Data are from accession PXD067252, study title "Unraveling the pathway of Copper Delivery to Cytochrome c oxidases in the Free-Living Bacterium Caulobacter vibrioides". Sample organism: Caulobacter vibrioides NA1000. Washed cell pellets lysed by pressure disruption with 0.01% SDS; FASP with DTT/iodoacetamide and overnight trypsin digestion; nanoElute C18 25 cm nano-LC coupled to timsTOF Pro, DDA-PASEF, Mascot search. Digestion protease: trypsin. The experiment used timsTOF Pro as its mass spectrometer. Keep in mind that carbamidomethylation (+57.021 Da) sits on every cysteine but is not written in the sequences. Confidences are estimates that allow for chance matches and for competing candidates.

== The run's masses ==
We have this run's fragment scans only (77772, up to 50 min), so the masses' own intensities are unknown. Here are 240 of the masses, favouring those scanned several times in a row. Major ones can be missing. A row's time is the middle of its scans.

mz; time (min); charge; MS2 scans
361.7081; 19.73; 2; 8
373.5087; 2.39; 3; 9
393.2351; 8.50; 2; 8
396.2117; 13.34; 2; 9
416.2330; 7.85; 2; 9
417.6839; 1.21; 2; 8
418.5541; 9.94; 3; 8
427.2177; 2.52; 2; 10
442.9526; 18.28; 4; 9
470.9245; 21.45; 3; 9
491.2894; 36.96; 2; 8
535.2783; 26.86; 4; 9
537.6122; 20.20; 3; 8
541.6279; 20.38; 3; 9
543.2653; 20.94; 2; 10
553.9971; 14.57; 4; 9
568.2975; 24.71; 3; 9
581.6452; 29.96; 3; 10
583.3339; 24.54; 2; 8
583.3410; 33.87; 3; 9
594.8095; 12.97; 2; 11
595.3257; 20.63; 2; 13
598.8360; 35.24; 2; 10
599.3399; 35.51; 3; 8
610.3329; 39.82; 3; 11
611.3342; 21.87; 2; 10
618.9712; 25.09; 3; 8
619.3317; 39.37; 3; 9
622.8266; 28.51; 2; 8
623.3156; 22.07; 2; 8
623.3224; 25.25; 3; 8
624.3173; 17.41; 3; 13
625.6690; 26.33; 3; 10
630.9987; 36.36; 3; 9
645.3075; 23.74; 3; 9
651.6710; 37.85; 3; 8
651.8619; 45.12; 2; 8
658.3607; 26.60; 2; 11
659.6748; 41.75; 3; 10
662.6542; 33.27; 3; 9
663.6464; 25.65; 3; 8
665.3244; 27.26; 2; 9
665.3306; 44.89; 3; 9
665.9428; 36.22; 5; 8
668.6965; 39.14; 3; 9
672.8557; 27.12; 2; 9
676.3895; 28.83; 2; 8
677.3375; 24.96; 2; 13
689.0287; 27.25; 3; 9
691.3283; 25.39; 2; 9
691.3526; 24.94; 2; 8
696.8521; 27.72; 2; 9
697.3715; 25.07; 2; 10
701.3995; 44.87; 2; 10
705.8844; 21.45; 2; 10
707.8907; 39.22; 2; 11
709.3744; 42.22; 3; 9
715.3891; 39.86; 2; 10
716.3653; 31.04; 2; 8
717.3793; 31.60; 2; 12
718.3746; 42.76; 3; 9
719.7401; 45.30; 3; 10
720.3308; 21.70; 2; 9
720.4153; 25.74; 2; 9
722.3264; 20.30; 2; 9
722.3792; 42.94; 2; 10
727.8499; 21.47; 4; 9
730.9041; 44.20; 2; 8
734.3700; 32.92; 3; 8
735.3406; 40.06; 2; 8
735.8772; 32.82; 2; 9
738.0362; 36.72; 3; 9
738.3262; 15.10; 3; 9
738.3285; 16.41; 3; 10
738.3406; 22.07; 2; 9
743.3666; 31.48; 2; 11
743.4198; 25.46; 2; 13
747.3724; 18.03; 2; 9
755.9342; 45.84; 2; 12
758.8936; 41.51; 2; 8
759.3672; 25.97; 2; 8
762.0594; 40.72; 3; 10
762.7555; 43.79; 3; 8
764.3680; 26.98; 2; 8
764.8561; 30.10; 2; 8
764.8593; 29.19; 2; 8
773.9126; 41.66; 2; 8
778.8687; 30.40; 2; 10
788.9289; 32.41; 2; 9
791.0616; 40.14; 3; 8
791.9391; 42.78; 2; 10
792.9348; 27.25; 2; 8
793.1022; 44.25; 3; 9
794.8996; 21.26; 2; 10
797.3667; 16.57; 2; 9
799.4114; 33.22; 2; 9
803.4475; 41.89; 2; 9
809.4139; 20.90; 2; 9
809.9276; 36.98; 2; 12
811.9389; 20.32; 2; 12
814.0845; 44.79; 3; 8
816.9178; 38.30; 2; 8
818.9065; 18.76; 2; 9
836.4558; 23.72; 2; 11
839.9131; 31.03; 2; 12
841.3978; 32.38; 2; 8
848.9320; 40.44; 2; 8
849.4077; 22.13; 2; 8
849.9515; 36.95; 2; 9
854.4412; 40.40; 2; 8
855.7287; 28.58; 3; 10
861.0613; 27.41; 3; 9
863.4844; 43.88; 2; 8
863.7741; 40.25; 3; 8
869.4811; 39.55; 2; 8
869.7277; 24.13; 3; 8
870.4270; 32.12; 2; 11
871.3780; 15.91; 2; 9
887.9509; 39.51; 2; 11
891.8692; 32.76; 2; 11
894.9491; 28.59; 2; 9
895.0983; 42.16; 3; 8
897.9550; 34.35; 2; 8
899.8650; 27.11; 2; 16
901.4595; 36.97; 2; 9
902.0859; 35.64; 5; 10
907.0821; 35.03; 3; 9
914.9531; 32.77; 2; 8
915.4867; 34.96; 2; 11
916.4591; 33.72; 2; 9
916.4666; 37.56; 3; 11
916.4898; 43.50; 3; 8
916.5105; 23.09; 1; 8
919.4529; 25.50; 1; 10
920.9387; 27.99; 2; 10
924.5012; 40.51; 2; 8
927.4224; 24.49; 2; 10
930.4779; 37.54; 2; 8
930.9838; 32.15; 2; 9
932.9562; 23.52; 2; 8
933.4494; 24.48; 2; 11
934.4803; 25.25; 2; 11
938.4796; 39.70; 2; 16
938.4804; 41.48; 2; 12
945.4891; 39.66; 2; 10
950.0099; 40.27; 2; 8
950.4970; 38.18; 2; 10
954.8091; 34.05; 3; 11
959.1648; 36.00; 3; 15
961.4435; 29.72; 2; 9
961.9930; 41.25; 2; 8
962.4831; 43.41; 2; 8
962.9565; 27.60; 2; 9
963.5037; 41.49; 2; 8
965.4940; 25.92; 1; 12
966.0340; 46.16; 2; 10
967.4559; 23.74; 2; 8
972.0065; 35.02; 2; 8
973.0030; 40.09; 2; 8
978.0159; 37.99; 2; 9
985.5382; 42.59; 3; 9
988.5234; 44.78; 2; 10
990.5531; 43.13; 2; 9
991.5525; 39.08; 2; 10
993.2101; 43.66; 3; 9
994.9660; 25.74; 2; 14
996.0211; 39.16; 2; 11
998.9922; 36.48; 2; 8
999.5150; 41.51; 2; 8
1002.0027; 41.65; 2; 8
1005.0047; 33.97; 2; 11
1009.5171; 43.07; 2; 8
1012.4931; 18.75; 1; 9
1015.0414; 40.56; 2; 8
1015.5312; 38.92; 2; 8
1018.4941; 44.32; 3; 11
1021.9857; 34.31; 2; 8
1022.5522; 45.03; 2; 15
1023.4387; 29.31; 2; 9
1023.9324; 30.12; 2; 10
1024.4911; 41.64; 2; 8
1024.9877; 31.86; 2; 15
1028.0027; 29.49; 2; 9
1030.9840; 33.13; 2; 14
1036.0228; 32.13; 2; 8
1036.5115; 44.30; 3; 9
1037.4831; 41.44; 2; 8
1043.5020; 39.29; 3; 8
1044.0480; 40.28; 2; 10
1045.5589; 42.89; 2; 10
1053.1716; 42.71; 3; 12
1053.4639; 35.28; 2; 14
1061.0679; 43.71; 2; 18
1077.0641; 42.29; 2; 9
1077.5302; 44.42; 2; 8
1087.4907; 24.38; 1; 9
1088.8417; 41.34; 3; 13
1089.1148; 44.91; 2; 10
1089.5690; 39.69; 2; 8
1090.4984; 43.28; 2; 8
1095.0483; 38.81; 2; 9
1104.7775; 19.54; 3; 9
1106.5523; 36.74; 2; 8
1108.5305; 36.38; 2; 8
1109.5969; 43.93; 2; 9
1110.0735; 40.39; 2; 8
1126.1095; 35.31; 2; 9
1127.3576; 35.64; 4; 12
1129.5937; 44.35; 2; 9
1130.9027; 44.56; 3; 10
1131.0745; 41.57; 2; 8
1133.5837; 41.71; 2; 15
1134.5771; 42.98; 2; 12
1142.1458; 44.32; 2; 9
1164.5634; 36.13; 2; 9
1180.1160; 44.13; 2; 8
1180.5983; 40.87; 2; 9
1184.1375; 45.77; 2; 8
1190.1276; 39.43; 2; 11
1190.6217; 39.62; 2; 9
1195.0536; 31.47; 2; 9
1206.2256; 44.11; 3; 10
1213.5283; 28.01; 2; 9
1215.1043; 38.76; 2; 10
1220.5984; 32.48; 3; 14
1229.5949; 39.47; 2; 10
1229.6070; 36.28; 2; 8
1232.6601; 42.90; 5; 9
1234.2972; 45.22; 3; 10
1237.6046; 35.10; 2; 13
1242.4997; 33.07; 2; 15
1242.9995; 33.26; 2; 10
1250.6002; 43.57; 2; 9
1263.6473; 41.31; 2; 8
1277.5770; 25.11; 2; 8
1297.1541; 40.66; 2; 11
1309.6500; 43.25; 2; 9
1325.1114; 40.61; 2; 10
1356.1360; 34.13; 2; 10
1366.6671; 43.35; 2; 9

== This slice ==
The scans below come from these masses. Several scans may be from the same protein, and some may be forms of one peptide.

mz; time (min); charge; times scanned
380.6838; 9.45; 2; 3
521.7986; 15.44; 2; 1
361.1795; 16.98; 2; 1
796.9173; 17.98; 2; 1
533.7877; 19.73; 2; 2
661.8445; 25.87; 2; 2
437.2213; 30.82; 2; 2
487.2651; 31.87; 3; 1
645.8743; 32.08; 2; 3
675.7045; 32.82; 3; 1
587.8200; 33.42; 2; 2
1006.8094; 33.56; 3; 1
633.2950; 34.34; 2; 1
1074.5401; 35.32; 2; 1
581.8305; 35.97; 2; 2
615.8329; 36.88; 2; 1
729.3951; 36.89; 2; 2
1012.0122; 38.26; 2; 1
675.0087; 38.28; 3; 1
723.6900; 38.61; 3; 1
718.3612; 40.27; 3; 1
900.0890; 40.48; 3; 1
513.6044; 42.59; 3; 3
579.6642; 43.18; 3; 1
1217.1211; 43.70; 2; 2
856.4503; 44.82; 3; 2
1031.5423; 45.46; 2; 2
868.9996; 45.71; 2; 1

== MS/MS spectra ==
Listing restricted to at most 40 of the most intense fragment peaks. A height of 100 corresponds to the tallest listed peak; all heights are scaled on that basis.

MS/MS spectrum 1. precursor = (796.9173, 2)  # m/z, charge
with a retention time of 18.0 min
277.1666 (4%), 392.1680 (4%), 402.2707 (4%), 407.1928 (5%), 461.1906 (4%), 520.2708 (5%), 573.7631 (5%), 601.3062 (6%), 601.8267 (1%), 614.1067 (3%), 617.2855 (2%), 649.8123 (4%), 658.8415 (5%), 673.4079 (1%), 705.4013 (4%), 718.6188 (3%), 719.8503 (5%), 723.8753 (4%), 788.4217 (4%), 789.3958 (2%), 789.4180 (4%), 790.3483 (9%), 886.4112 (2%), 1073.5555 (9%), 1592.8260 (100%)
Labelled peaks: y4+ 402.2707, y6+ 673.4079, y7+ 788.4217, y10+ 1073.5555, y12++ 658.8415, b4+ 520.2708, b13++ 723.8753, parent+ 1592.8260
Proposed sequence: LYDKPSTDRDAAIK
ID confidence: probable
Protein: Deoxyribodipyrimidine photo-lyase (CCNA_01495, A0A0H3C7H5)

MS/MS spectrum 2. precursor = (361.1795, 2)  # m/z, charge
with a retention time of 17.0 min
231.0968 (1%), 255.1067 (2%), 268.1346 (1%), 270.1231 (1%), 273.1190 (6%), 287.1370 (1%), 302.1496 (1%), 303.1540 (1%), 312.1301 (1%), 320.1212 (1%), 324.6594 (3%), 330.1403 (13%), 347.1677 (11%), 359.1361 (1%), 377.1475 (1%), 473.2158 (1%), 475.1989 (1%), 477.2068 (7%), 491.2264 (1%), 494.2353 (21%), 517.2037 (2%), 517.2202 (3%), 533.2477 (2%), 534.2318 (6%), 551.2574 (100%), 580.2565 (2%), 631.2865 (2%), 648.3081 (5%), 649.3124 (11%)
Labelled peaks: nothing assigned
Proposed sequence: unassigned

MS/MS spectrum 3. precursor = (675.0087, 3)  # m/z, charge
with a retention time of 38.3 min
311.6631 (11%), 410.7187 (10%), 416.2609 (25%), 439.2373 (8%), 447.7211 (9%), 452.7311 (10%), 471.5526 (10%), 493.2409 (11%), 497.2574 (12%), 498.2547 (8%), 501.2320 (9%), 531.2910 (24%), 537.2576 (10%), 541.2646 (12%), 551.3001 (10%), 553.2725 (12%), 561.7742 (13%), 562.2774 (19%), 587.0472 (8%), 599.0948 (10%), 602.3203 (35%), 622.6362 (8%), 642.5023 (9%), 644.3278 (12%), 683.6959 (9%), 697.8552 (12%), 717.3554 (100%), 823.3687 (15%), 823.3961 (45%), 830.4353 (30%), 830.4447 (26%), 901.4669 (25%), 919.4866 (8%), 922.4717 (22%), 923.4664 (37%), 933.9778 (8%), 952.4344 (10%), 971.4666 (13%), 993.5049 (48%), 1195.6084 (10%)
Labelled peaks: y4+ 416.2609, y5+ 531.2910, y6+ 602.3203, y7+ 717.3554, y8+ 830.4353, y9+ 901.4669, b8+ 823.3961, b9+ 922.4717, b10+ 993.5049, b10++ 497.2574, b11++ 561.7742, b9-H2O++ 452.7311
Proposed sequence: LGHETVEGVAEALDADGALR
ID confidence: probable
Protein: biotin--[biotin carboxyl-carrier protein] ligase (CCNA_02014, A0A0H3C9M0)

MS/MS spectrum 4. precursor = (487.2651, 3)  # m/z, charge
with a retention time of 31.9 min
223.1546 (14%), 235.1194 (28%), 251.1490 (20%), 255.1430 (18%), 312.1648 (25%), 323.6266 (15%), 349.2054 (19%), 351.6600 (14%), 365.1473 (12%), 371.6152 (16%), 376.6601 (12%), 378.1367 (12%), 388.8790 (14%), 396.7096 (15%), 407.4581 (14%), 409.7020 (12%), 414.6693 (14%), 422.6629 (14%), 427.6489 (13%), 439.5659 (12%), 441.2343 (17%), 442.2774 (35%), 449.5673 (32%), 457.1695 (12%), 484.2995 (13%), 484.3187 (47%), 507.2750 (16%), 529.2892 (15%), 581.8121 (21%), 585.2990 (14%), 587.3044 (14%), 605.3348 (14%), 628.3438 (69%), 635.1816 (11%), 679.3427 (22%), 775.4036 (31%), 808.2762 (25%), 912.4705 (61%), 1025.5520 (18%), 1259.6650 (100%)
Labelled peaks: y4+ 442.2774, y6+ 628.3438, y7+ 775.4036, y8+ 912.4705, y9+ 1025.5520, y10++ 581.8121, y11+ 1259.6650, y12+++ 449.5673, y2-NH3+ 255.1430, y3-NH3+ 312.1648, internal-HL-CO 223.1546, internal-PH 235.1194, internal-HL 251.1490
Proposed sequence: LSPHLHFGEIGPR
ID confidence: confident
Protein: Deoxyribodipyrimidine photo-lyase (CCNA_01495, A0A0H3C7H5)

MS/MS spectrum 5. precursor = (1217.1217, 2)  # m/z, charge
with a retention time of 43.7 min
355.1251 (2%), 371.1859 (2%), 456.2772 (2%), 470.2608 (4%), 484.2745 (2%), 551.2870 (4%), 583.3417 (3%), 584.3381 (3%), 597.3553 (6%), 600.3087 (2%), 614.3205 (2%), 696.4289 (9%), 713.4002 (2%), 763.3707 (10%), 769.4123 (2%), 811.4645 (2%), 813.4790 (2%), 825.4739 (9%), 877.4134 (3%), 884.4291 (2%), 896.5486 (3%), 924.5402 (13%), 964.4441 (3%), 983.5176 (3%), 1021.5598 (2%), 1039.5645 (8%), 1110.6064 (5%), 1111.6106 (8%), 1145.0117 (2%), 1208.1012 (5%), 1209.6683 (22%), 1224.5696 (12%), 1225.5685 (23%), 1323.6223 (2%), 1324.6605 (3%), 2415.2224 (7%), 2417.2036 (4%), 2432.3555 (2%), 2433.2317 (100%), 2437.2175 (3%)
Labelled peaks: y4+ 551.2870, y6+ 763.3707, y7+ 877.4134, y8+ 964.4441, y10+ 1224.5696, y11+ 1323.6223, b5+ 484.2745, b6+ 597.3553, b7+ 696.4289, b8+ 825.4739, b9+ 924.5402, b10+ 1039.5645, b11+ 1110.6064, b12+ 1209.6683, b10-H2O+ 1021.5598, a5+ 456.2772, parent-H2O++ 1208.1012, parent+ 2433.2317
Proposed sequence: LLGAELVEVDAVPYSNPDNYVR
ID confidence: confident
Protein: Cysteine synthase (CCNA_01493, A0A0H3C9I7)

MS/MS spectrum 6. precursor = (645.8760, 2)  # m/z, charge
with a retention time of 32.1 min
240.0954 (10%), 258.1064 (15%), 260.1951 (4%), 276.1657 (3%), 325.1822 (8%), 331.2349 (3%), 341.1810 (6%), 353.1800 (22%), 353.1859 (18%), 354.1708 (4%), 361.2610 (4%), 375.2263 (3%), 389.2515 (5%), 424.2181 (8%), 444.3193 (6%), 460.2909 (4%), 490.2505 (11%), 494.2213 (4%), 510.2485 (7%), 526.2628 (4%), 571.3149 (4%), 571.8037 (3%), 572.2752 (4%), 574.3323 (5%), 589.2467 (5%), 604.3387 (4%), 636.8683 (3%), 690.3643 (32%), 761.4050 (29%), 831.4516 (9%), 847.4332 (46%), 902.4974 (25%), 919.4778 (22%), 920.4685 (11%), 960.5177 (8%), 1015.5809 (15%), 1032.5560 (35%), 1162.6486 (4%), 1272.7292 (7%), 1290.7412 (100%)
Labelled peaks: y3+ 331.2349, y4+ 444.3193, y8+ 831.4516, y9+ 902.4974, y10+ 1015.5809, y11+ 1162.6486, b3+ 389.2515, b4+ 460.2909, b5+ 574.3323, b8+ 847.4332, b8++ 424.2181, b9+ 960.5177, a3+ 361.2610, parent-H2O++ 636.8683, parent+ 1290.7412
Proposed sequence: KFIANADSILAK
ID confidence: confident
Protein: Aminotransferase (CCNA_01446, A0A0H3C7C8)
Likely interfering peptide: EQIASASLDDLK/2 at m/z 645.33, with b2+ 258.1064, y2+ 260.1951, y3+ 375.2263, y4+ 490.2505, y6+ 690.3643, y7+ 761.4050, y9+ 919.4778, y10+ 1032.5560

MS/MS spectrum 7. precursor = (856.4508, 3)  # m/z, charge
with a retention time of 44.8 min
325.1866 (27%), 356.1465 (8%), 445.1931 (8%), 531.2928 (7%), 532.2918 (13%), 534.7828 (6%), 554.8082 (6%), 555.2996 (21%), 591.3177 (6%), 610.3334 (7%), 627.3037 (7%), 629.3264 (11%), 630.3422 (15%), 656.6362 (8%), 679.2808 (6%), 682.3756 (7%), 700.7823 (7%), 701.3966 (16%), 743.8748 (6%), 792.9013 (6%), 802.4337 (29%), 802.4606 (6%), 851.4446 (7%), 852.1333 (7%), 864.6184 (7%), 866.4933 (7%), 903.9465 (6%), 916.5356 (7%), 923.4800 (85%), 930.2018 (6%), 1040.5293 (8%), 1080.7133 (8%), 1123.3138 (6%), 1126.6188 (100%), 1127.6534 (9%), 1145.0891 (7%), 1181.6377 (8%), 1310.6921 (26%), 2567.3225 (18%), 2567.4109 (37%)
Labelled peaks: y5+ 531.2928, y7+ 701.3966, y8+ 802.4337, y11+ 1126.6188, y12++ 629.3264, b8+ 866.4933, b10++ 534.7828, b11+ 1181.6377, b11++ 591.3177, b12+ 1310.6921, y11-H2O++ 554.8082, y11-NH3++ 555.2996, parent+ 2567.3225, internal-PNL 325.1866, internal-SDIE 445.1931
Proposed sequence: AEKPDVLISDIEMPNLTGIDVAAR
ID confidence: probable
Protein: Two-component response regulator (CCNA_01208, A0A0H3C6S3)

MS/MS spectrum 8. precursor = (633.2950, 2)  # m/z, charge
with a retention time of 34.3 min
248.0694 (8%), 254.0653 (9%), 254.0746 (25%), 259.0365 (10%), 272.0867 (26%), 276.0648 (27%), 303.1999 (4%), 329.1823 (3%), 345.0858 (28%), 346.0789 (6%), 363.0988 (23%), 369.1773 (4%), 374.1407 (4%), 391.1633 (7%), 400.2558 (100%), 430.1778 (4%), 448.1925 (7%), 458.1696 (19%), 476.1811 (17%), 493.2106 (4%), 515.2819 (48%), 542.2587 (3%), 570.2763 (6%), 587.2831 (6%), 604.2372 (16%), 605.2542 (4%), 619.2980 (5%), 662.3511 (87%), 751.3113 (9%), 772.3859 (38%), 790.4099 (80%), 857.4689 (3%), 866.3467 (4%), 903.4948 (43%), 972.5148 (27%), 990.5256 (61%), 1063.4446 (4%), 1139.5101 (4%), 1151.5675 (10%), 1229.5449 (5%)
Labelled peaks: y3+ 303.1999, y4+ 400.2558, y5+ 515.2819, y6+ 662.3511, y7+ 790.4099, y8+ 903.4948, y9+ 990.5256, b2+ 276.0648, b3+ 363.0988, b4+ 476.1811, b5+ 604.2372, b6+ 751.3113, y9-H2O+ 972.5148, b3-H2O+ 345.0858, b4-H2O+ 458.1696, a2+ 248.0694, internal-SLQ 329.1823, internal-DPVG 369.1773, internal-QFD 391.1633
Proposed sequence: DCSLQFDPVGK
ID confidence: confident
Protein: Major facilitator superfamily transporter (CCNA_00025, A0A0H3C3L7)

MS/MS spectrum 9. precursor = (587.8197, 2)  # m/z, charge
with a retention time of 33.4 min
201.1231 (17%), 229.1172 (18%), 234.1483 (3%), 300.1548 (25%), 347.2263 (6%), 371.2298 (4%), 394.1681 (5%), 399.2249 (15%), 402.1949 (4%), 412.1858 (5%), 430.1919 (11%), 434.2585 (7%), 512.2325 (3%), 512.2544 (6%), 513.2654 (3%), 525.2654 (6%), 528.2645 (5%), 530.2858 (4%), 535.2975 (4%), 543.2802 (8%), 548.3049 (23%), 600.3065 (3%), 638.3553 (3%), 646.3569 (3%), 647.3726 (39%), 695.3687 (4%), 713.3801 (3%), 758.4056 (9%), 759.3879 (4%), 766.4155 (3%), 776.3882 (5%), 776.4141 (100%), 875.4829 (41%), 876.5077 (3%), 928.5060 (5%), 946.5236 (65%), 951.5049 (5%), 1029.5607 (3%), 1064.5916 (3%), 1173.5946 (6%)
Labelled peaks: y2+ 234.1483, y3+ 347.2263, y4+ 434.2585, y5+ 548.3049, y6+ 647.3726, y7+ 776.4141, y8+ 875.4829, y9+ 946.5236, b2+ 229.1172, b3+ 300.1548, b4+ 399.2249, b5+ 528.2645, y5-H2O+ 530.2858, y7-H2O+ 758.4056, y7-NH3+ 759.3879, y9-H2O+ 928.5060, a2+ 201.1231, a4+ 371.2298, internal-NSLS 402.1949, internal-EVNS 430.1919
Proposed sequence: DIAVEVNSLSK
ID confidence: confident
Protein: Aminotransferase (CCNA_01446, A0A0H3C7C8)

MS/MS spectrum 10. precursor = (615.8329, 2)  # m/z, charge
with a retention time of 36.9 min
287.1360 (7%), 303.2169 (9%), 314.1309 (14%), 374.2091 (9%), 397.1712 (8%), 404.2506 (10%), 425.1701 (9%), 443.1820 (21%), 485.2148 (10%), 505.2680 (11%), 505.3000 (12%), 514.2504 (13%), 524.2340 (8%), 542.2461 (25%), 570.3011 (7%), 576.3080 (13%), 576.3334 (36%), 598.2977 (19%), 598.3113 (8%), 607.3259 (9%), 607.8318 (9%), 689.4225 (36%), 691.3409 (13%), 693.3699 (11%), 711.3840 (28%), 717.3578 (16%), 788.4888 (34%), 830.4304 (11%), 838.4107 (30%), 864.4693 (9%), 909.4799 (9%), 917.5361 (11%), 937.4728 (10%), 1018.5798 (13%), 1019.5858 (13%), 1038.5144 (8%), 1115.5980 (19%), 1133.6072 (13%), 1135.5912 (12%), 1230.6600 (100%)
Labelled peaks: y4+ 404.2506, y5+ 505.3000, y6+ 576.3334, y7+ 689.4225, y8+ 788.4888, y9+ 917.5361, y10+ 1018.5798, y11+ 1133.6072, b3+ 314.1309, b4+ 443.1820, b5+ 542.2461, y11-H2O+ 1115.5980, b4-H2O+ 425.1701, b5-H2O+ 524.2340, a5+ 514.2504, parent-NH3++ 607.3259, parent+ 1230.6600, parent-NH3++ 13C 607.8318, y10+ 13C 1019.5858
Proposed sequence: PDTEVIATLGSK
ID confidence: confident
Protein: Aminotransferase (CCNA_01446, A0A0H3C7C8)

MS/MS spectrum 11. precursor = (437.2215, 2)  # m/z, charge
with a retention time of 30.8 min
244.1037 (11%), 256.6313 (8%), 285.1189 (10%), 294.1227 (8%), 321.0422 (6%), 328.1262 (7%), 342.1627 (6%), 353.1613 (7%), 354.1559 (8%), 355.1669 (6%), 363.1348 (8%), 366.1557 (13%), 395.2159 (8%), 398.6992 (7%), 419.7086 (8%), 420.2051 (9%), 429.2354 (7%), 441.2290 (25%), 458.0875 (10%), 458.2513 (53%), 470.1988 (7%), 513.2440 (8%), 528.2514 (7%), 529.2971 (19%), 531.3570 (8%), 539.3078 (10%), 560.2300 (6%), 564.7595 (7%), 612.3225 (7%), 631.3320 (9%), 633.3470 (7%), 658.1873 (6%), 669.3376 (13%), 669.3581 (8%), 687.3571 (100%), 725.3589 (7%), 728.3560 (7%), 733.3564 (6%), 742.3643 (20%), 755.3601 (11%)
Labelled peaks: y3+ 458.2513, y4+ 529.2971, y6+ 687.3571, b2+ 244.1037, b5+ 513.2440, y3-NH3+ 441.2290, y4-NH3++ 256.6313, y5-H2O+ 612.3225, y6-H2O+ 669.3376
Proposed sequence: WGTAPWR
ID confidence: confident
Protein: Peptidyl-tRNA hydrolase (pth, B8GZU8)

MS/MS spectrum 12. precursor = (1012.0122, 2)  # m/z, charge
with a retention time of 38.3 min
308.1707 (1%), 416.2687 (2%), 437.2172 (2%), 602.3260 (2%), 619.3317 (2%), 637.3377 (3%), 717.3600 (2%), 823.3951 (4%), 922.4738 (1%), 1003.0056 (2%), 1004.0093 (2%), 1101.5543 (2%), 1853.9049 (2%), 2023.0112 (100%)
The same neutral mass as scan 3, at another charge and at about the same time. The peaks in common include that scan's b8+, b9+, y4+, y6+ and y7+.
Labelled peaks: y4+ 416.2687, y6+ 602.3260, y7+ 717.3600, y11+ 1101.5543, b3+ 308.1707, b4+ 437.2172, b6+ 637.3377, b8+ 823.3951, b9+ 922.4738, b6-H2O+ 619.3317, parent-H2O++ 1003.0056, parent+ 2023.0112
Proposed sequence: LGHETVEGVAEALDADGALR
ID confidence: probable
Protein: biotin--[biotin carboxyl-carrier protein] ligase (CCNA_02014, A0A0H3C9M0)

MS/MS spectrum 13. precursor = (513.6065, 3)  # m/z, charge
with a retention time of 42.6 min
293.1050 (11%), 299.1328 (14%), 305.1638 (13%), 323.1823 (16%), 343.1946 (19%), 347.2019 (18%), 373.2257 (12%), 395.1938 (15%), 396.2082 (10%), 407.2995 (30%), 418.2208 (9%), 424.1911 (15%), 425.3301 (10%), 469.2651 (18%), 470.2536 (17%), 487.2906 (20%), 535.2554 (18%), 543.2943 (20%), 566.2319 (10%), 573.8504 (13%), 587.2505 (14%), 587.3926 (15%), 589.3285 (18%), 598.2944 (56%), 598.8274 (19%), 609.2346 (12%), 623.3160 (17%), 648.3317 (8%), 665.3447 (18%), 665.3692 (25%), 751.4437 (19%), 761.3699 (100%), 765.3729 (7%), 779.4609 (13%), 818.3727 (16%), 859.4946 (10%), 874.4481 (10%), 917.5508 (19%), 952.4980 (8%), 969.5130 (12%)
Labelled peaks: y3+ 469.2651, y4+ 598.2944, y5+ 761.3699, y6+ 874.4481, b5+ 665.3692, y2-NH3+ 305.1638, y7-H2O+ 969.5130, b4-NH3+ 535.2554, b5-NH3+ 648.3317, internal-EFF 424.1911, internal-PLIY 487.2906, internal-YEFF 587.2505
Proposed sequence: YYKPLIYEFFR
ID confidence: probable
Protein: Endodeoxyribonuclease RusA (rusA, A0A0H3C8F8)

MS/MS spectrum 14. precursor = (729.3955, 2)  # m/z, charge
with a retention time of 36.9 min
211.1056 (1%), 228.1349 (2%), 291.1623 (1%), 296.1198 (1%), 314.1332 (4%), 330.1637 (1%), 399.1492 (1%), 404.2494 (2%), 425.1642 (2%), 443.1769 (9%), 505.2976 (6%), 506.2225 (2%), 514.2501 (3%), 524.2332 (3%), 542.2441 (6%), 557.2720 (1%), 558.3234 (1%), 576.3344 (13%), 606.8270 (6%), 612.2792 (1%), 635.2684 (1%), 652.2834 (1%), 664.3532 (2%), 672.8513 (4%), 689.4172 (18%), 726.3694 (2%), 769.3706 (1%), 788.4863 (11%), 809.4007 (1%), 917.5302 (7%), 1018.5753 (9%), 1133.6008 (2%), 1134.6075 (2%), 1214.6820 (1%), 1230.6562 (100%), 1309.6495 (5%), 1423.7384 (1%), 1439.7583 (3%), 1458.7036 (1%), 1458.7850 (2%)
Compared with scan 10, this peptide measures about 227.13 Da heavier. Recurring here: that scan's y4+, y5+, y6+, y7+, y8+, y9+, y10+ and y11+. Moved by the same mass: that scan's b5+ to 769.3706 (b7+ here).
Labelled peaks: y3+ 291.1623, y4+ 404.2494, y5+ 505.2976, y6+ 576.3344, y7+ 689.4172, y8+ 788.4863, y9+ 917.5302, y10+ 1018.5753, y11+ 1133.6008, y12+ 1230.6562, y13++ 672.8513, b2+ 228.1349, b7+ 769.3706, y6-H2O+ 558.3234, y12-H2O++ 606.8270, b2-NH3+ 211.1056, b5-NH3+ 524.2332, internal-PDT 314.1332, internal-TEV 330.1637, internal-PDTE 443.1769, internal-PDTEV 542.2441, y11+ 13C 1134.6075
Proposed sequence: LNPDTEVIATLGSK
ID confidence: confident
Protein: Aminotransferase (CCNA_01446, A0A0H3C7C8)

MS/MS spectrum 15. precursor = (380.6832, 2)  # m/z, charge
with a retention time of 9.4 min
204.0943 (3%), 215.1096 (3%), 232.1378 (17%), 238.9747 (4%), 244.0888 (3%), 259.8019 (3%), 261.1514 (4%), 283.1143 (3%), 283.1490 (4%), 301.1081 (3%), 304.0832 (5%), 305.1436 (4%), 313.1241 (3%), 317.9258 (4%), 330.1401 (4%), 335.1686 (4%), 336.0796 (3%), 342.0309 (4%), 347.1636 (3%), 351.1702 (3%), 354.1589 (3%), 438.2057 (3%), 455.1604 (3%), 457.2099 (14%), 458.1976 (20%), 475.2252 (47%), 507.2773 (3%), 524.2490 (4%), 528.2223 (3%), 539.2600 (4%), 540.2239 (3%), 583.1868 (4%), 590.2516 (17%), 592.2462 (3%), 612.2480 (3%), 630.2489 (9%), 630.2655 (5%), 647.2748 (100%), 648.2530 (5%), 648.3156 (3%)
Labelled peaks: y2+ 232.1378, y3+ 347.1636, y4+ 475.2252, y5+ 590.2516, y6+ 647.2748, y2-NH3+ 215.1096, y3-NH3+ 330.1401, y4-H2O+ 457.2099, y4-NH3+ 458.1976, y6-NH3+ 630.2489
Proposed sequence: IGDQDGR
ID confidence: confident
Protein: Major facilitator superfamily transporter (CCNA_00025, A0A0H3C3L7)

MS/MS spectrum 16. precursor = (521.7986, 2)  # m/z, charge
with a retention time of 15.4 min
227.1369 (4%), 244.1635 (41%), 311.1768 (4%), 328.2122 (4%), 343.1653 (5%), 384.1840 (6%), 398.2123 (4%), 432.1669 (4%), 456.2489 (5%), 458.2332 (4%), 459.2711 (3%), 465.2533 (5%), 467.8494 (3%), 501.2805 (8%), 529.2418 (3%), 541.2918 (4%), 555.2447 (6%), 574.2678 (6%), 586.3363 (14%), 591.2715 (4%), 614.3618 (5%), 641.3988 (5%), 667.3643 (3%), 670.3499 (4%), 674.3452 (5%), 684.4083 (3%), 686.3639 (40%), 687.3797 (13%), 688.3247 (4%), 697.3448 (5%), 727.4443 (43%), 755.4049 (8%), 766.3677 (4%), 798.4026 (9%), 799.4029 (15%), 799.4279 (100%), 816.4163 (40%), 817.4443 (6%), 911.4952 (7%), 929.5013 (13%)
Labelled peaks: y2+ 244.1635, y5+ 586.3363, y6+ 687.3797, y7+ 816.4163, y8+ 929.5013, y8++ 465.2533, b6+ 684.4083, b7+ 799.4279, y2-NH3+ 227.1369, y6-NH3+ 670.3499, y7-H2O+ 798.4026, y7-NH3+ 799.4029, y8-H2O+ 911.4952, y8-H2O++ 456.2489, b6-NH3+ 667.3643, internal-ETAR 458.2332
Proposed sequence: LIETARDPK
ID confidence: confident
Protein: Aminotransferase (CCNA_01446, A0A0H3C7C8)

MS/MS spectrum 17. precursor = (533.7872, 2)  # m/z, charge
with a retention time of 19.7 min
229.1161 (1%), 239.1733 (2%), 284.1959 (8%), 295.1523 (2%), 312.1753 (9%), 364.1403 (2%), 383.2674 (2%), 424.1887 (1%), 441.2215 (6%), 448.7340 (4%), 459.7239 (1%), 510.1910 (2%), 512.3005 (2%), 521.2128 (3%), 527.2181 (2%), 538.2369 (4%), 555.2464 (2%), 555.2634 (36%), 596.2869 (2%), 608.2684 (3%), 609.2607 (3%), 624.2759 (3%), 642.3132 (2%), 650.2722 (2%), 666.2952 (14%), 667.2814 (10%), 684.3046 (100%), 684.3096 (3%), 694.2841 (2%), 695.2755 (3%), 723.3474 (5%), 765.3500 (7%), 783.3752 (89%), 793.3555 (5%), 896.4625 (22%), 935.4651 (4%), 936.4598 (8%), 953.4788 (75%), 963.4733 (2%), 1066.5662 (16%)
Labelled peaks: y2+ 312.1753, y3+ 441.2215, y4+ 555.2634, y5+ 684.3046, y6+ 783.3752, y7+ 896.4625, y7++ 448.7340, y8+ 953.4788, b3+ 284.1959, b4+ 383.2674, b5+ 512.3005, y2-NH3+ 295.1523, y3-NH3+ 424.1887, y4-NH3+ 538.2369, y5-H2O+ 666.2952, y5-NH3+ 667.2814, y8-H2O+ 935.4651, y8-NH3+ 936.4598, parent+ 1066.5662, internal-VE 229.1161, internal-ENEH 510.1910
Proposed sequence: IGLVENEHR
ID confidence: confident
Protein: Aminotransferase (CCNA_01446, A0A0H3C7C8)

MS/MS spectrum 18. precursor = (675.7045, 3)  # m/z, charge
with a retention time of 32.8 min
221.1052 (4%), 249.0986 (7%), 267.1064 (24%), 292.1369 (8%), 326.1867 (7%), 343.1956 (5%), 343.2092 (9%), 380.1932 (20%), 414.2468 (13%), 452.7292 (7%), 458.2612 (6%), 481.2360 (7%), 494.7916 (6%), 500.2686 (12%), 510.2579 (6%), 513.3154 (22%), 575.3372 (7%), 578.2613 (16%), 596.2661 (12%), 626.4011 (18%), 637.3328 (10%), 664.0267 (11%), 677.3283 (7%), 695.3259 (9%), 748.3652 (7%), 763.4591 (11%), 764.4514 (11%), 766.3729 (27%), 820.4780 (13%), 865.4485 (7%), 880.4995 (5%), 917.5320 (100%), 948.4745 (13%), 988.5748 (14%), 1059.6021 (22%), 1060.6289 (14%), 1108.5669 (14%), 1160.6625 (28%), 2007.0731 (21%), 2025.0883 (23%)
Labelled peaks: y3+ 343.2092, y4+ 414.2468, y5+ 513.3154, y6+ 626.4011, y7+ 763.4591, y8+ 820.4780, y9+ 917.5320, y10+ 988.5748, y10++ 494.7916, y11+ 1059.6021, y12+ 1160.6625, b2+ 267.1064, b3+ 380.1932, b4+ 481.2360, b5+ 596.2661, b6+ 695.3259, b7+ 766.3729, b8+ 865.4485, b11+ 1108.5669, y3-NH3+ 326.1867, b2-H2O+ 249.0986, b5-H2O+ 578.2613, b6-H2O+ 677.3283, b7-H2O+ 748.3652, b9-H2O+ 948.4745, b10-H2O++ 510.2579, parent+ 2025.0883, internal-AVTA 343.1956
Proposed sequence: EHLTDVAVTAAPGHLVAPAR
ID confidence: confident
Protein: Deoxyribodipyrimidine photo-lyase (CCNA_01495, A0A0H3C7H5)

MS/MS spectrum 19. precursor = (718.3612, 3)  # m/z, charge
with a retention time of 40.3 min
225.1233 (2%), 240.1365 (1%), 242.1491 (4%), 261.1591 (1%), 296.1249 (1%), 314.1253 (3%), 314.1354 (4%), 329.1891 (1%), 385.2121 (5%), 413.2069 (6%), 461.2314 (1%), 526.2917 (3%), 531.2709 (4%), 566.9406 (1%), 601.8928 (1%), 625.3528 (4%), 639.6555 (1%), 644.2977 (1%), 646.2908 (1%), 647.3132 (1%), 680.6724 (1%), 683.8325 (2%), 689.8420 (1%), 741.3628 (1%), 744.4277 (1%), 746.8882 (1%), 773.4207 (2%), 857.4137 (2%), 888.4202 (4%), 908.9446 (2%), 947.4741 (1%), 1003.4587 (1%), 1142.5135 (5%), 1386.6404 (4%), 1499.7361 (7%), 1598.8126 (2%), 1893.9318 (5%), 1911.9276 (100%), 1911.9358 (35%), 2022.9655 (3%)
Labelled peaks: y3+ 329.1891, y5+ 531.2709, y6+ 646.2908, y8+ 888.4202, y9+ 1003.4587, y11++ 644.2977, y12+ 1386.6404, y13+ 1499.7361, y14+ 1598.8126, y15++ 857.4137, y17+ 1911.9276, b2+ 242.1491, y7-H2O+ 741.3628, y17-H2O+ 1893.9318, y17-H2O++ 947.4741, y18-NH3+ 2022.9655, b2-NH3+ 225.1233, internal-PTD-H2O 296.1249, internal-PTD 314.1354, internal-PTDVIV 625.3528
Proposed sequence: LQPTDVIVFHDEIDMAPGR
ID confidence: confident
Protein: Peptidyl-tRNA hydrolase (pth, B8GZU8)

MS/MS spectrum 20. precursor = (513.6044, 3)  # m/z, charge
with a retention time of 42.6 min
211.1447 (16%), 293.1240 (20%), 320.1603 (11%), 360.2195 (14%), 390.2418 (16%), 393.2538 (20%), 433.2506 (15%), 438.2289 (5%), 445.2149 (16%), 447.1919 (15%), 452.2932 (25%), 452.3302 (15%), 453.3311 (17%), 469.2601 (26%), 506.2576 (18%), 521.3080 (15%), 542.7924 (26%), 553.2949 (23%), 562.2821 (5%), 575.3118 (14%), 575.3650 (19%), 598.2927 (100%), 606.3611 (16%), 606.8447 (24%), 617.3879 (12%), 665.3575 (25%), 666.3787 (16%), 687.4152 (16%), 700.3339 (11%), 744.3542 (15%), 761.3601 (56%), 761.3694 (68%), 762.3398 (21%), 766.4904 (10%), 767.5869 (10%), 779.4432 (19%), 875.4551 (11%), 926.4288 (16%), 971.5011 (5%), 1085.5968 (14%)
Same precursor as scan 13 and at about the same time. Recurring here: that scan's b5+, y3+, y4+ and y5+.
Labelled peaks: y3+ 469.2601, y4+ 598.2927, y5+ 761.3601, y8++ 542.7924, y9++ 606.8447, b5+ 665.3575
Proposed sequence: YYKPLIYEFFR
ID confidence: confident
Protein: Endodeoxyribonuclease RusA (rusA, A0A0H3C8F8)

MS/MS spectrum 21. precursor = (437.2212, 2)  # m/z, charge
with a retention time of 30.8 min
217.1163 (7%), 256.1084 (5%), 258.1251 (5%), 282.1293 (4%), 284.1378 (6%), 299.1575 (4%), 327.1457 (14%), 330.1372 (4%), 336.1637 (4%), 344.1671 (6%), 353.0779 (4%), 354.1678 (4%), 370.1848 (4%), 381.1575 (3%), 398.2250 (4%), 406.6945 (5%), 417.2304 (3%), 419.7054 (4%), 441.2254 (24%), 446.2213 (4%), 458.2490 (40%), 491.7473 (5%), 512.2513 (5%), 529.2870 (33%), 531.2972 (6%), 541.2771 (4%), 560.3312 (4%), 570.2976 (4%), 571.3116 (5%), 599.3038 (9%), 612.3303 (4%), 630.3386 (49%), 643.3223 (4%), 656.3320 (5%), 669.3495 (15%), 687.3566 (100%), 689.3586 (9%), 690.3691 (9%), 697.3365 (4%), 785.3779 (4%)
The same precursor as scan 11 and at about the same time. Shared peaks include scan 11's y3+, y4+ and y6+.
Labelled peaks: y3+ 458.2490, y4+ 529.2870, y5+ 630.3386, y6+ 687.3566, y2-NH3+ 344.1671, y3-NH3+ 441.2254, y5-H2O+ 612.3303, y6-H2O+ 669.3495, b3-H2O+ 327.1457, internal-PW 284.1378
Proposed sequence: WGTAPWR
ID confidence: confident
Protein: Peptidyl-tRNA hydrolase (pth, B8GZU8)

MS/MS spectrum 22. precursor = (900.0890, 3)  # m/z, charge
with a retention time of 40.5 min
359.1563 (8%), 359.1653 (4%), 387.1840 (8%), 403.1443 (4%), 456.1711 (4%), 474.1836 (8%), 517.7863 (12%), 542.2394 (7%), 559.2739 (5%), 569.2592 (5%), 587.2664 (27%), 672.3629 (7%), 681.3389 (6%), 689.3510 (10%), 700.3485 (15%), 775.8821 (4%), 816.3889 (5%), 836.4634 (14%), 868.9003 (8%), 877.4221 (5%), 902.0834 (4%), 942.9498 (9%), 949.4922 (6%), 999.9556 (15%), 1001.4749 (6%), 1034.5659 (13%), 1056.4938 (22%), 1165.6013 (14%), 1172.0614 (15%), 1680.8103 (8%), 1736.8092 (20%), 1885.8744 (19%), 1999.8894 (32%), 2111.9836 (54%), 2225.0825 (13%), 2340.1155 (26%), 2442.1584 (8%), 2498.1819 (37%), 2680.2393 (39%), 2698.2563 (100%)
Labelled peaks: y7+ 836.4634, y9+ 1034.5659, y9++ 517.7863, y10+ 1165.6013, y12++ 689.3510, y16+ 1736.8092, y16++ 868.9003, y18++ 999.9556, y19+ 2111.9836, y19++ 1056.4938, y20+ 2225.0825, y21+ 2340.1155, y23+ 2498.1819, b4+ 359.1563, b5+ 474.1836, b6+ 587.2664, b7+ 700.3485, b5-H2O+ 456.1711, b6-H2O+ 569.2592, a6+ 559.2739, parent+ 2698.2563, internal-EGTD 403.1443
Proposed sequence: AEGTDIIDFGMGNPDMPTPQHIVDK
ID confidence: probable
Protein: Aminotransferase (CCNA_01446, A0A0H3C7C8)

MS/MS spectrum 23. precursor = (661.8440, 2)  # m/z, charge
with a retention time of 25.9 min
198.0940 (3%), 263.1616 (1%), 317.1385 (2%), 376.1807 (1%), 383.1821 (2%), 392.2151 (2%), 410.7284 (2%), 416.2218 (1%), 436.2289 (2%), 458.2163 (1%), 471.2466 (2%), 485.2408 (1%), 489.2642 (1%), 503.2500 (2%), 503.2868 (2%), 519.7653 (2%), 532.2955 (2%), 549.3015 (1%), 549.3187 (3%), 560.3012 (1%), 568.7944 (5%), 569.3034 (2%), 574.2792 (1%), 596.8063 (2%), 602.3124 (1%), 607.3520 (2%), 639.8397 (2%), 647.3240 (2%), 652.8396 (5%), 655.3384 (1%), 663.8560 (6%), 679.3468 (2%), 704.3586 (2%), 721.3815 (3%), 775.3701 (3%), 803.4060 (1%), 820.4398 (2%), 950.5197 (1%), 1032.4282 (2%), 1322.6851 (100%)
Labelled peaks: y4+ 549.3187, y6+ 721.3815, y7+ 820.4398, y7++ 410.7284, y10++ 568.7944, b5+ 503.2500, b6+ 602.3124, y4-NH3+ 532.2955, y5-NH3+ 647.3240, y6-NH3+ 704.3586, y7-NH3+ 803.4060, b5-H2O+ 485.2408, parent-H2O++ 652.8396, parent+ 1322.6851
Proposed sequence: SVTSQVGDAFRR
ID confidence: probable
Protein: Peptidyl-tRNA hydrolase (pth, B8GZU8)

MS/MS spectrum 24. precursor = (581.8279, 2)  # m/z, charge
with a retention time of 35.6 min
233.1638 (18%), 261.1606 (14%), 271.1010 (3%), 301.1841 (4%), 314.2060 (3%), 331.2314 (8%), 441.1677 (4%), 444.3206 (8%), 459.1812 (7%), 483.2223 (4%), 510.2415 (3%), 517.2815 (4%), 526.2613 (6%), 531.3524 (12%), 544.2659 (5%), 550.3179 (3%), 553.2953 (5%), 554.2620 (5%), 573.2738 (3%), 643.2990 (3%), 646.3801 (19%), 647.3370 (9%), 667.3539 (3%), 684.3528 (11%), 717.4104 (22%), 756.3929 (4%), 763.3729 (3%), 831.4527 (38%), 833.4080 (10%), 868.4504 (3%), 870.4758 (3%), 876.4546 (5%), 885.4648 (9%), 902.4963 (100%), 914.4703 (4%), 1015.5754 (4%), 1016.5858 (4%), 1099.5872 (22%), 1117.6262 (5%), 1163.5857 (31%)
Relative to scan 6, the neutral mass is about 128.10 Da lighter. Shared peaks include scan 6's y3+, y4+, y8+, y9+ and y10+. Moved by the same mass: that scan's b3+ to 261.1606 (b2+ here).
Labelled peaks: y3+ 331.2314, y4+ 444.3206, y5+ 531.3524, y6+ 646.3801, y7+ 717.4104, y8+ 831.4527, y9+ 902.4963, y10+ 1015.5754, b2+ 261.1606, b5+ 517.2815, y3-NH3+ 314.2060, y9-NH3+ 885.4648, a2+ 233.1638, y10+ 13C 1016.5858
Proposed sequence: FIANADSILAK
ID confidence: confident
Protein: Aminotransferase (CCNA_01446, A0A0H3C7C8)

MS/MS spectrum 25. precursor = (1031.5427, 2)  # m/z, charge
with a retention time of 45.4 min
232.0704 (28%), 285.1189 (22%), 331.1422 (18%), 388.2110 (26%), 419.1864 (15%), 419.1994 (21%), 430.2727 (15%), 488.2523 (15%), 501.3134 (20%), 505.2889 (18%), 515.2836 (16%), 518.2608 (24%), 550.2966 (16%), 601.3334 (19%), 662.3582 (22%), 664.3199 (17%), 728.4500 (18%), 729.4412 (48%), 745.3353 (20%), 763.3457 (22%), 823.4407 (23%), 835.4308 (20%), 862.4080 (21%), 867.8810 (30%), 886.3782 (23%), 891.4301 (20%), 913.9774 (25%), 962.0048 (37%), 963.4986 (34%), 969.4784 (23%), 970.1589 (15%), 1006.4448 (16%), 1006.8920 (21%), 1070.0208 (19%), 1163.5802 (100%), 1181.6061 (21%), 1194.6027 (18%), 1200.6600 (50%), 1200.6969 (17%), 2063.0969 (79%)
Labelled peaks: y4+ 430.2727, y5+ 501.3134, y8+ 728.4500, y14+ 1200.6600, b4+ 419.1864, b7+ 763.3457, b8+ 862.4080, b10+ 1006.4448, b7-H2O+ 745.3353
Proposed sequence: VDGFICAVGSGGTLAGVAAALR
ID confidence: probable
Protein: Cysteine synthase (CCNA_01493, A0A0H3C9I7)

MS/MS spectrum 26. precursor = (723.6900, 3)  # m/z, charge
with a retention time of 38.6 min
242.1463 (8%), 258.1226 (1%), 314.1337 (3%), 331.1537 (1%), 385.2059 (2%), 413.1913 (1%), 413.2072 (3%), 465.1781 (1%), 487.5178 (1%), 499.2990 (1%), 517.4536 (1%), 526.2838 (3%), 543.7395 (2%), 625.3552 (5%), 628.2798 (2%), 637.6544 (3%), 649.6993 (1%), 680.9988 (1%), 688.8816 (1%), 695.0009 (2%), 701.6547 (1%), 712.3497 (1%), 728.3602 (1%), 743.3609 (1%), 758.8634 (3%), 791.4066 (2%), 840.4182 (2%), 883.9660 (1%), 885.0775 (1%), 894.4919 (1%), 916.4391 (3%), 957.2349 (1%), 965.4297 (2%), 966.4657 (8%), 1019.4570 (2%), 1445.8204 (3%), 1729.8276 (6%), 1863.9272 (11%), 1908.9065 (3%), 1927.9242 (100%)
Relative to scan 19, this peptide measures about 15.99 Da heavier. Shared peaks include that scan's b2+. Moved by the same mass: that scan's y9+ to 1019.4570, y17+ to 1927.9242.
Labelled peaks: y9+ 1019.4570, y15+ 1729.8276, y17+ 1927.9242, b2+ 242.1463, y8-CH4SO+ 840.4182, y17-CH4SO+ 1863.9272, internal-PTD 314.1337, internal-PTDVI 526.2838, internal-PTDVIV 625.3552
Proposed sequence: LQPTDVIVFHDEIDM[+15.9949]APGR
ID confidence: possible
Protein: Peptidyl-tRNA hydrolase (pth, B8GZU8), if the peptide is right

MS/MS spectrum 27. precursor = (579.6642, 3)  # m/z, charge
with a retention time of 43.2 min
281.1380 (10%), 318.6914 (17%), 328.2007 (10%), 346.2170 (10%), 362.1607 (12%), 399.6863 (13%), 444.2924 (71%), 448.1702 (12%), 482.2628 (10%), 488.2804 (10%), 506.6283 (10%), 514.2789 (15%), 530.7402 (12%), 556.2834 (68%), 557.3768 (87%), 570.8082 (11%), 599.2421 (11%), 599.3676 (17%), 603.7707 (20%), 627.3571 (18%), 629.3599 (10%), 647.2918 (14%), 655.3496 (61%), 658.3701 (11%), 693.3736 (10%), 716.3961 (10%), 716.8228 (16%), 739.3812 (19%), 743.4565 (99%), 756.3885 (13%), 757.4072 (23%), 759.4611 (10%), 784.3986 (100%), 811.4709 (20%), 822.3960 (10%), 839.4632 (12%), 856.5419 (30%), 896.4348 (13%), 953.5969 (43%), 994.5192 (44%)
Labelled peaks: y4+ 444.2924, y5+ 557.3768, y6+ 743.4565, y7+ 856.5419, y8+ 953.5969, b6+ 556.2834, b7+ 655.3496, b8+ 784.3986, b10+ 994.5192, y3-NH3+ 328.2007, b14-H2O++ 716.3961, a7+ 627.3571
Proposed sequence: RAEAGAVEPLWLVGLR
ID confidence: probable
Protein: biotin--[biotin carboxyl-carrier protein] ligase (CCNA_02014, A0A0H3C9M0)

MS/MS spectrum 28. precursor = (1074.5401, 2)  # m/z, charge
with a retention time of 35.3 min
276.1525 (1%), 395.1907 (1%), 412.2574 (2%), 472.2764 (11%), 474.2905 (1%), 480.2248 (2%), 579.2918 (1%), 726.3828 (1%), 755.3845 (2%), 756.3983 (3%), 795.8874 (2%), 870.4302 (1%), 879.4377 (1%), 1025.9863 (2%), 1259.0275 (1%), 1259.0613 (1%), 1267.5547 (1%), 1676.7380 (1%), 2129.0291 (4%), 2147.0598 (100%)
Labelled peaks: nothing assigned
Proposed sequence: no peptide assigned

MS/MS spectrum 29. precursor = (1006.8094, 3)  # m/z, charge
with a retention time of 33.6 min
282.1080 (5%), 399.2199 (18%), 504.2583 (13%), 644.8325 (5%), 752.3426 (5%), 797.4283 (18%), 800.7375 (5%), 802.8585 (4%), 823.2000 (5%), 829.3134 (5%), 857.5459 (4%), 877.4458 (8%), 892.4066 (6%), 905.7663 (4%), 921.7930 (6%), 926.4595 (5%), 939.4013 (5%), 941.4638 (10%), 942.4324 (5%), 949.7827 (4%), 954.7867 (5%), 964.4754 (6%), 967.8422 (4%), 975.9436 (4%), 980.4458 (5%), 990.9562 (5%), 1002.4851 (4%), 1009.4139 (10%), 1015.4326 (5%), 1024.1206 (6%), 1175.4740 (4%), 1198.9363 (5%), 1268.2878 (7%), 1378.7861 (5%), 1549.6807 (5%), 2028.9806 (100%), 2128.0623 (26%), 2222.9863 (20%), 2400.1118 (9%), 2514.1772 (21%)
Labelled peaks: y5+ 504.2583, y8+ 797.4283, y8++ 399.2199, y9+ 926.4595, y23+ 2400.1118, b9+ 892.4066, b19-H2O++ 980.4458
Proposed sequence: ATFGELSGEPAKVETPDTM[+15.9949]DEPPVGQSGR
ID confidence: possible
Protein: Uncharacterized protein (CCNA_03901, A0A0H3ICZ4), if the peptide is right

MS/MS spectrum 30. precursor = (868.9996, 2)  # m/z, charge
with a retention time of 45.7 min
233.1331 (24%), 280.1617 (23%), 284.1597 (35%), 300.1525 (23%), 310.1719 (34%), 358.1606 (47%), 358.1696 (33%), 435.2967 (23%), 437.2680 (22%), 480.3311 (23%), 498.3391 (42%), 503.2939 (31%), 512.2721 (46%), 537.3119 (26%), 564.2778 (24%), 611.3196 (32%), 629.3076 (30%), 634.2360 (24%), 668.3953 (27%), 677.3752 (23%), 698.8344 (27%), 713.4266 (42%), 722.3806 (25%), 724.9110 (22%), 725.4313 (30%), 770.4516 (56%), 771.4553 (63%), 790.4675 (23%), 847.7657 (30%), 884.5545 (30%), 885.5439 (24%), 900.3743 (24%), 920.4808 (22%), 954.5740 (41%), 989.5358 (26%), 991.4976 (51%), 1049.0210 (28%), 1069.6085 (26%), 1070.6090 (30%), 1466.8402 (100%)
Labelled peaks: y4+ 498.3391, y6+ 713.4266, y7+ 770.4516, y9+ 954.5740, y10+ 1069.6085, b7+ 668.3953, y4-H2O+ 480.3311, y14-NH3++ 724.9110, internal-PSV 284.1597, internal-LDA 300.1525, internal-PSVLD 512.2721, y10+ 13C 1070.6090
Proposed sequence: SALPSVLDAIGNTPLIR
ID confidence: probable
Protein: Cysteine synthase (CCNA_01493, A0A0H3C9I7)

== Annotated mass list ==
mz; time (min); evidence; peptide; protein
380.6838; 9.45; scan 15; IGDQDGR; Major facilitator superfamily transporter (A0A0H3C3L7)
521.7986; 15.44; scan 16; LIETARDPK; Aminotransferase (A0A0H3C7C8)
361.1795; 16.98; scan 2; unassigned; -
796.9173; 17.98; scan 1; LYDKPSTDRDAAIK; Deoxyribodipyrimidine photo-lyase (A0A0H3C7H5)
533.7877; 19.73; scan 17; IGLVENEHR; Aminotransferase (A0A0H3C7C8)
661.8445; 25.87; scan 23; SVTSQVGDAFRR; pth
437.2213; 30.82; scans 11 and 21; WGTAPWR; pth
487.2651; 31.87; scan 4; LSPHLHFGEIGPR; Deoxyribodipyrimidine photo-lyase (A0A0H3C7H5)
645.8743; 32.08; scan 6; KFIANADSILAK; Aminotransferase (A0A0H3C7C8)
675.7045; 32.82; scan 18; EHLTDVAVTAAPGHLVAPAR; Deoxyribodipyrimidine photo-lyase (A0A0H3C7H5)
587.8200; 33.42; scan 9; DIAVEVNSLSK; Aminotransferase (A0A0H3C7C8)
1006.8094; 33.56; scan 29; ATFGELSGEPAKVETPDTM[+15.9949]DEPPVGQSGR (uncertain); Uncharacterized protein (A0A0H3ICZ4), if the peptide is right
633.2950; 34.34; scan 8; DCSLQFDPVGK; Major facilitator superfamily transporter (A0A0H3C3L7)
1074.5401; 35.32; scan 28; unassigned; -
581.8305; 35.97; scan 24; FIANADSILAK; Aminotransferase (A0A0H3C7C8)
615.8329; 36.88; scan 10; PDTEVIATLGSK; Aminotransferase (A0A0H3C7C8)
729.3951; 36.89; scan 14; LNPDTEVIATLGSK; Aminotransferase (A0A0H3C7C8)
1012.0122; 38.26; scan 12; LGHETVEGVAEALDADGALR; biotin--[biotin carboxyl-carrier protein] ligase (A0A0H3C9M0)
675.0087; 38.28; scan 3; LGHETVEGVAEALDADGALR; biotin--[biotin carboxyl-carrier protein] ligase (A0A0H3C9M0)
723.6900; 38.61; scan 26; LQPTDVIVFHDEIDM[+15.9949]APGR (uncertain); pth, if the peptide is right
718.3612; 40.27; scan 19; LQPTDVIVFHDEIDMAPGR; pth
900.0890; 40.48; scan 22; AEGTDIIDFGMGNPDMPTPQHIVDK; Aminotransferase (A0A0H3C7C8)
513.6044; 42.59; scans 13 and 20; YYKPLIYEFFR; rusA
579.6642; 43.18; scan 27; RAEAGAVEPLWLVGLR; biotin--[biotin carboxyl-carrier protein] ligase (A0A0H3C9M0)
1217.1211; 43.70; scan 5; LLGAELVEVDAVPYSNPDNYVR; Cysteine synthase (A0A0H3C9I7)
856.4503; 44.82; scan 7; AEKPDVLISDIEMPNLTGIDVAAR; Two-component response regulator (A0A0H3C6S3)
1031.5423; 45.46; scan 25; VDGFICAVGSGGTLAGVAAALR; Cysteine synthase (A0A0H3C9I7)
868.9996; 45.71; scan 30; SALPSVLDAIGNTPLIR; Cysteine synthase (A0A0H3C9I7)

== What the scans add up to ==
- Scans 1, 4 and 18: 3 peptides of Deoxyribodipyrimidine photo-lyase (CCNA_01495, A0A0H3C7H5). These scans cover residues 112-125, 169-188 and 251-263 of its 483 residues.
- Scans 3, 12 and 27: 2 peptides of biotin--[biotin carboxyl-carrier protein] ligase (CCNA_02014, A0A0H3C9M0). These scans cover residues 28-43 and 210-229 of its 250 residues.
- Scans 5, 25 and 30: 3 peptides of Cysteine synthase (CCNA_01493, A0A0H3C9I7). These scans cover residues 2-18, 108-129 and 177-198 of its 332 residues.
- Scans 6, 9, 10, 14, 16, 17, 22 and 24: 8 peptides of Aminotransferase (CCNA_01446, A0A0H3C7C8). These scans cover residues 28-61, 90-103, 229-239, 369-377 and 387-398 of its 406 residues.
- Scans 8 and 15: 2 peptides of Major facilitator superfamily transporter (CCNA_00025, A0A0H3C3L7). These scans cover residues 77-83 and 357-367 of its 550 residues.
- Scans 11, 19, 21 and 23: 3 peptides of Peptidyl-tRNA hydrolase (pth, B8GZU8). These scans cover residues 33-39, 85-103 and 120-131 of its 205 residues. Scan 26 may belong here too.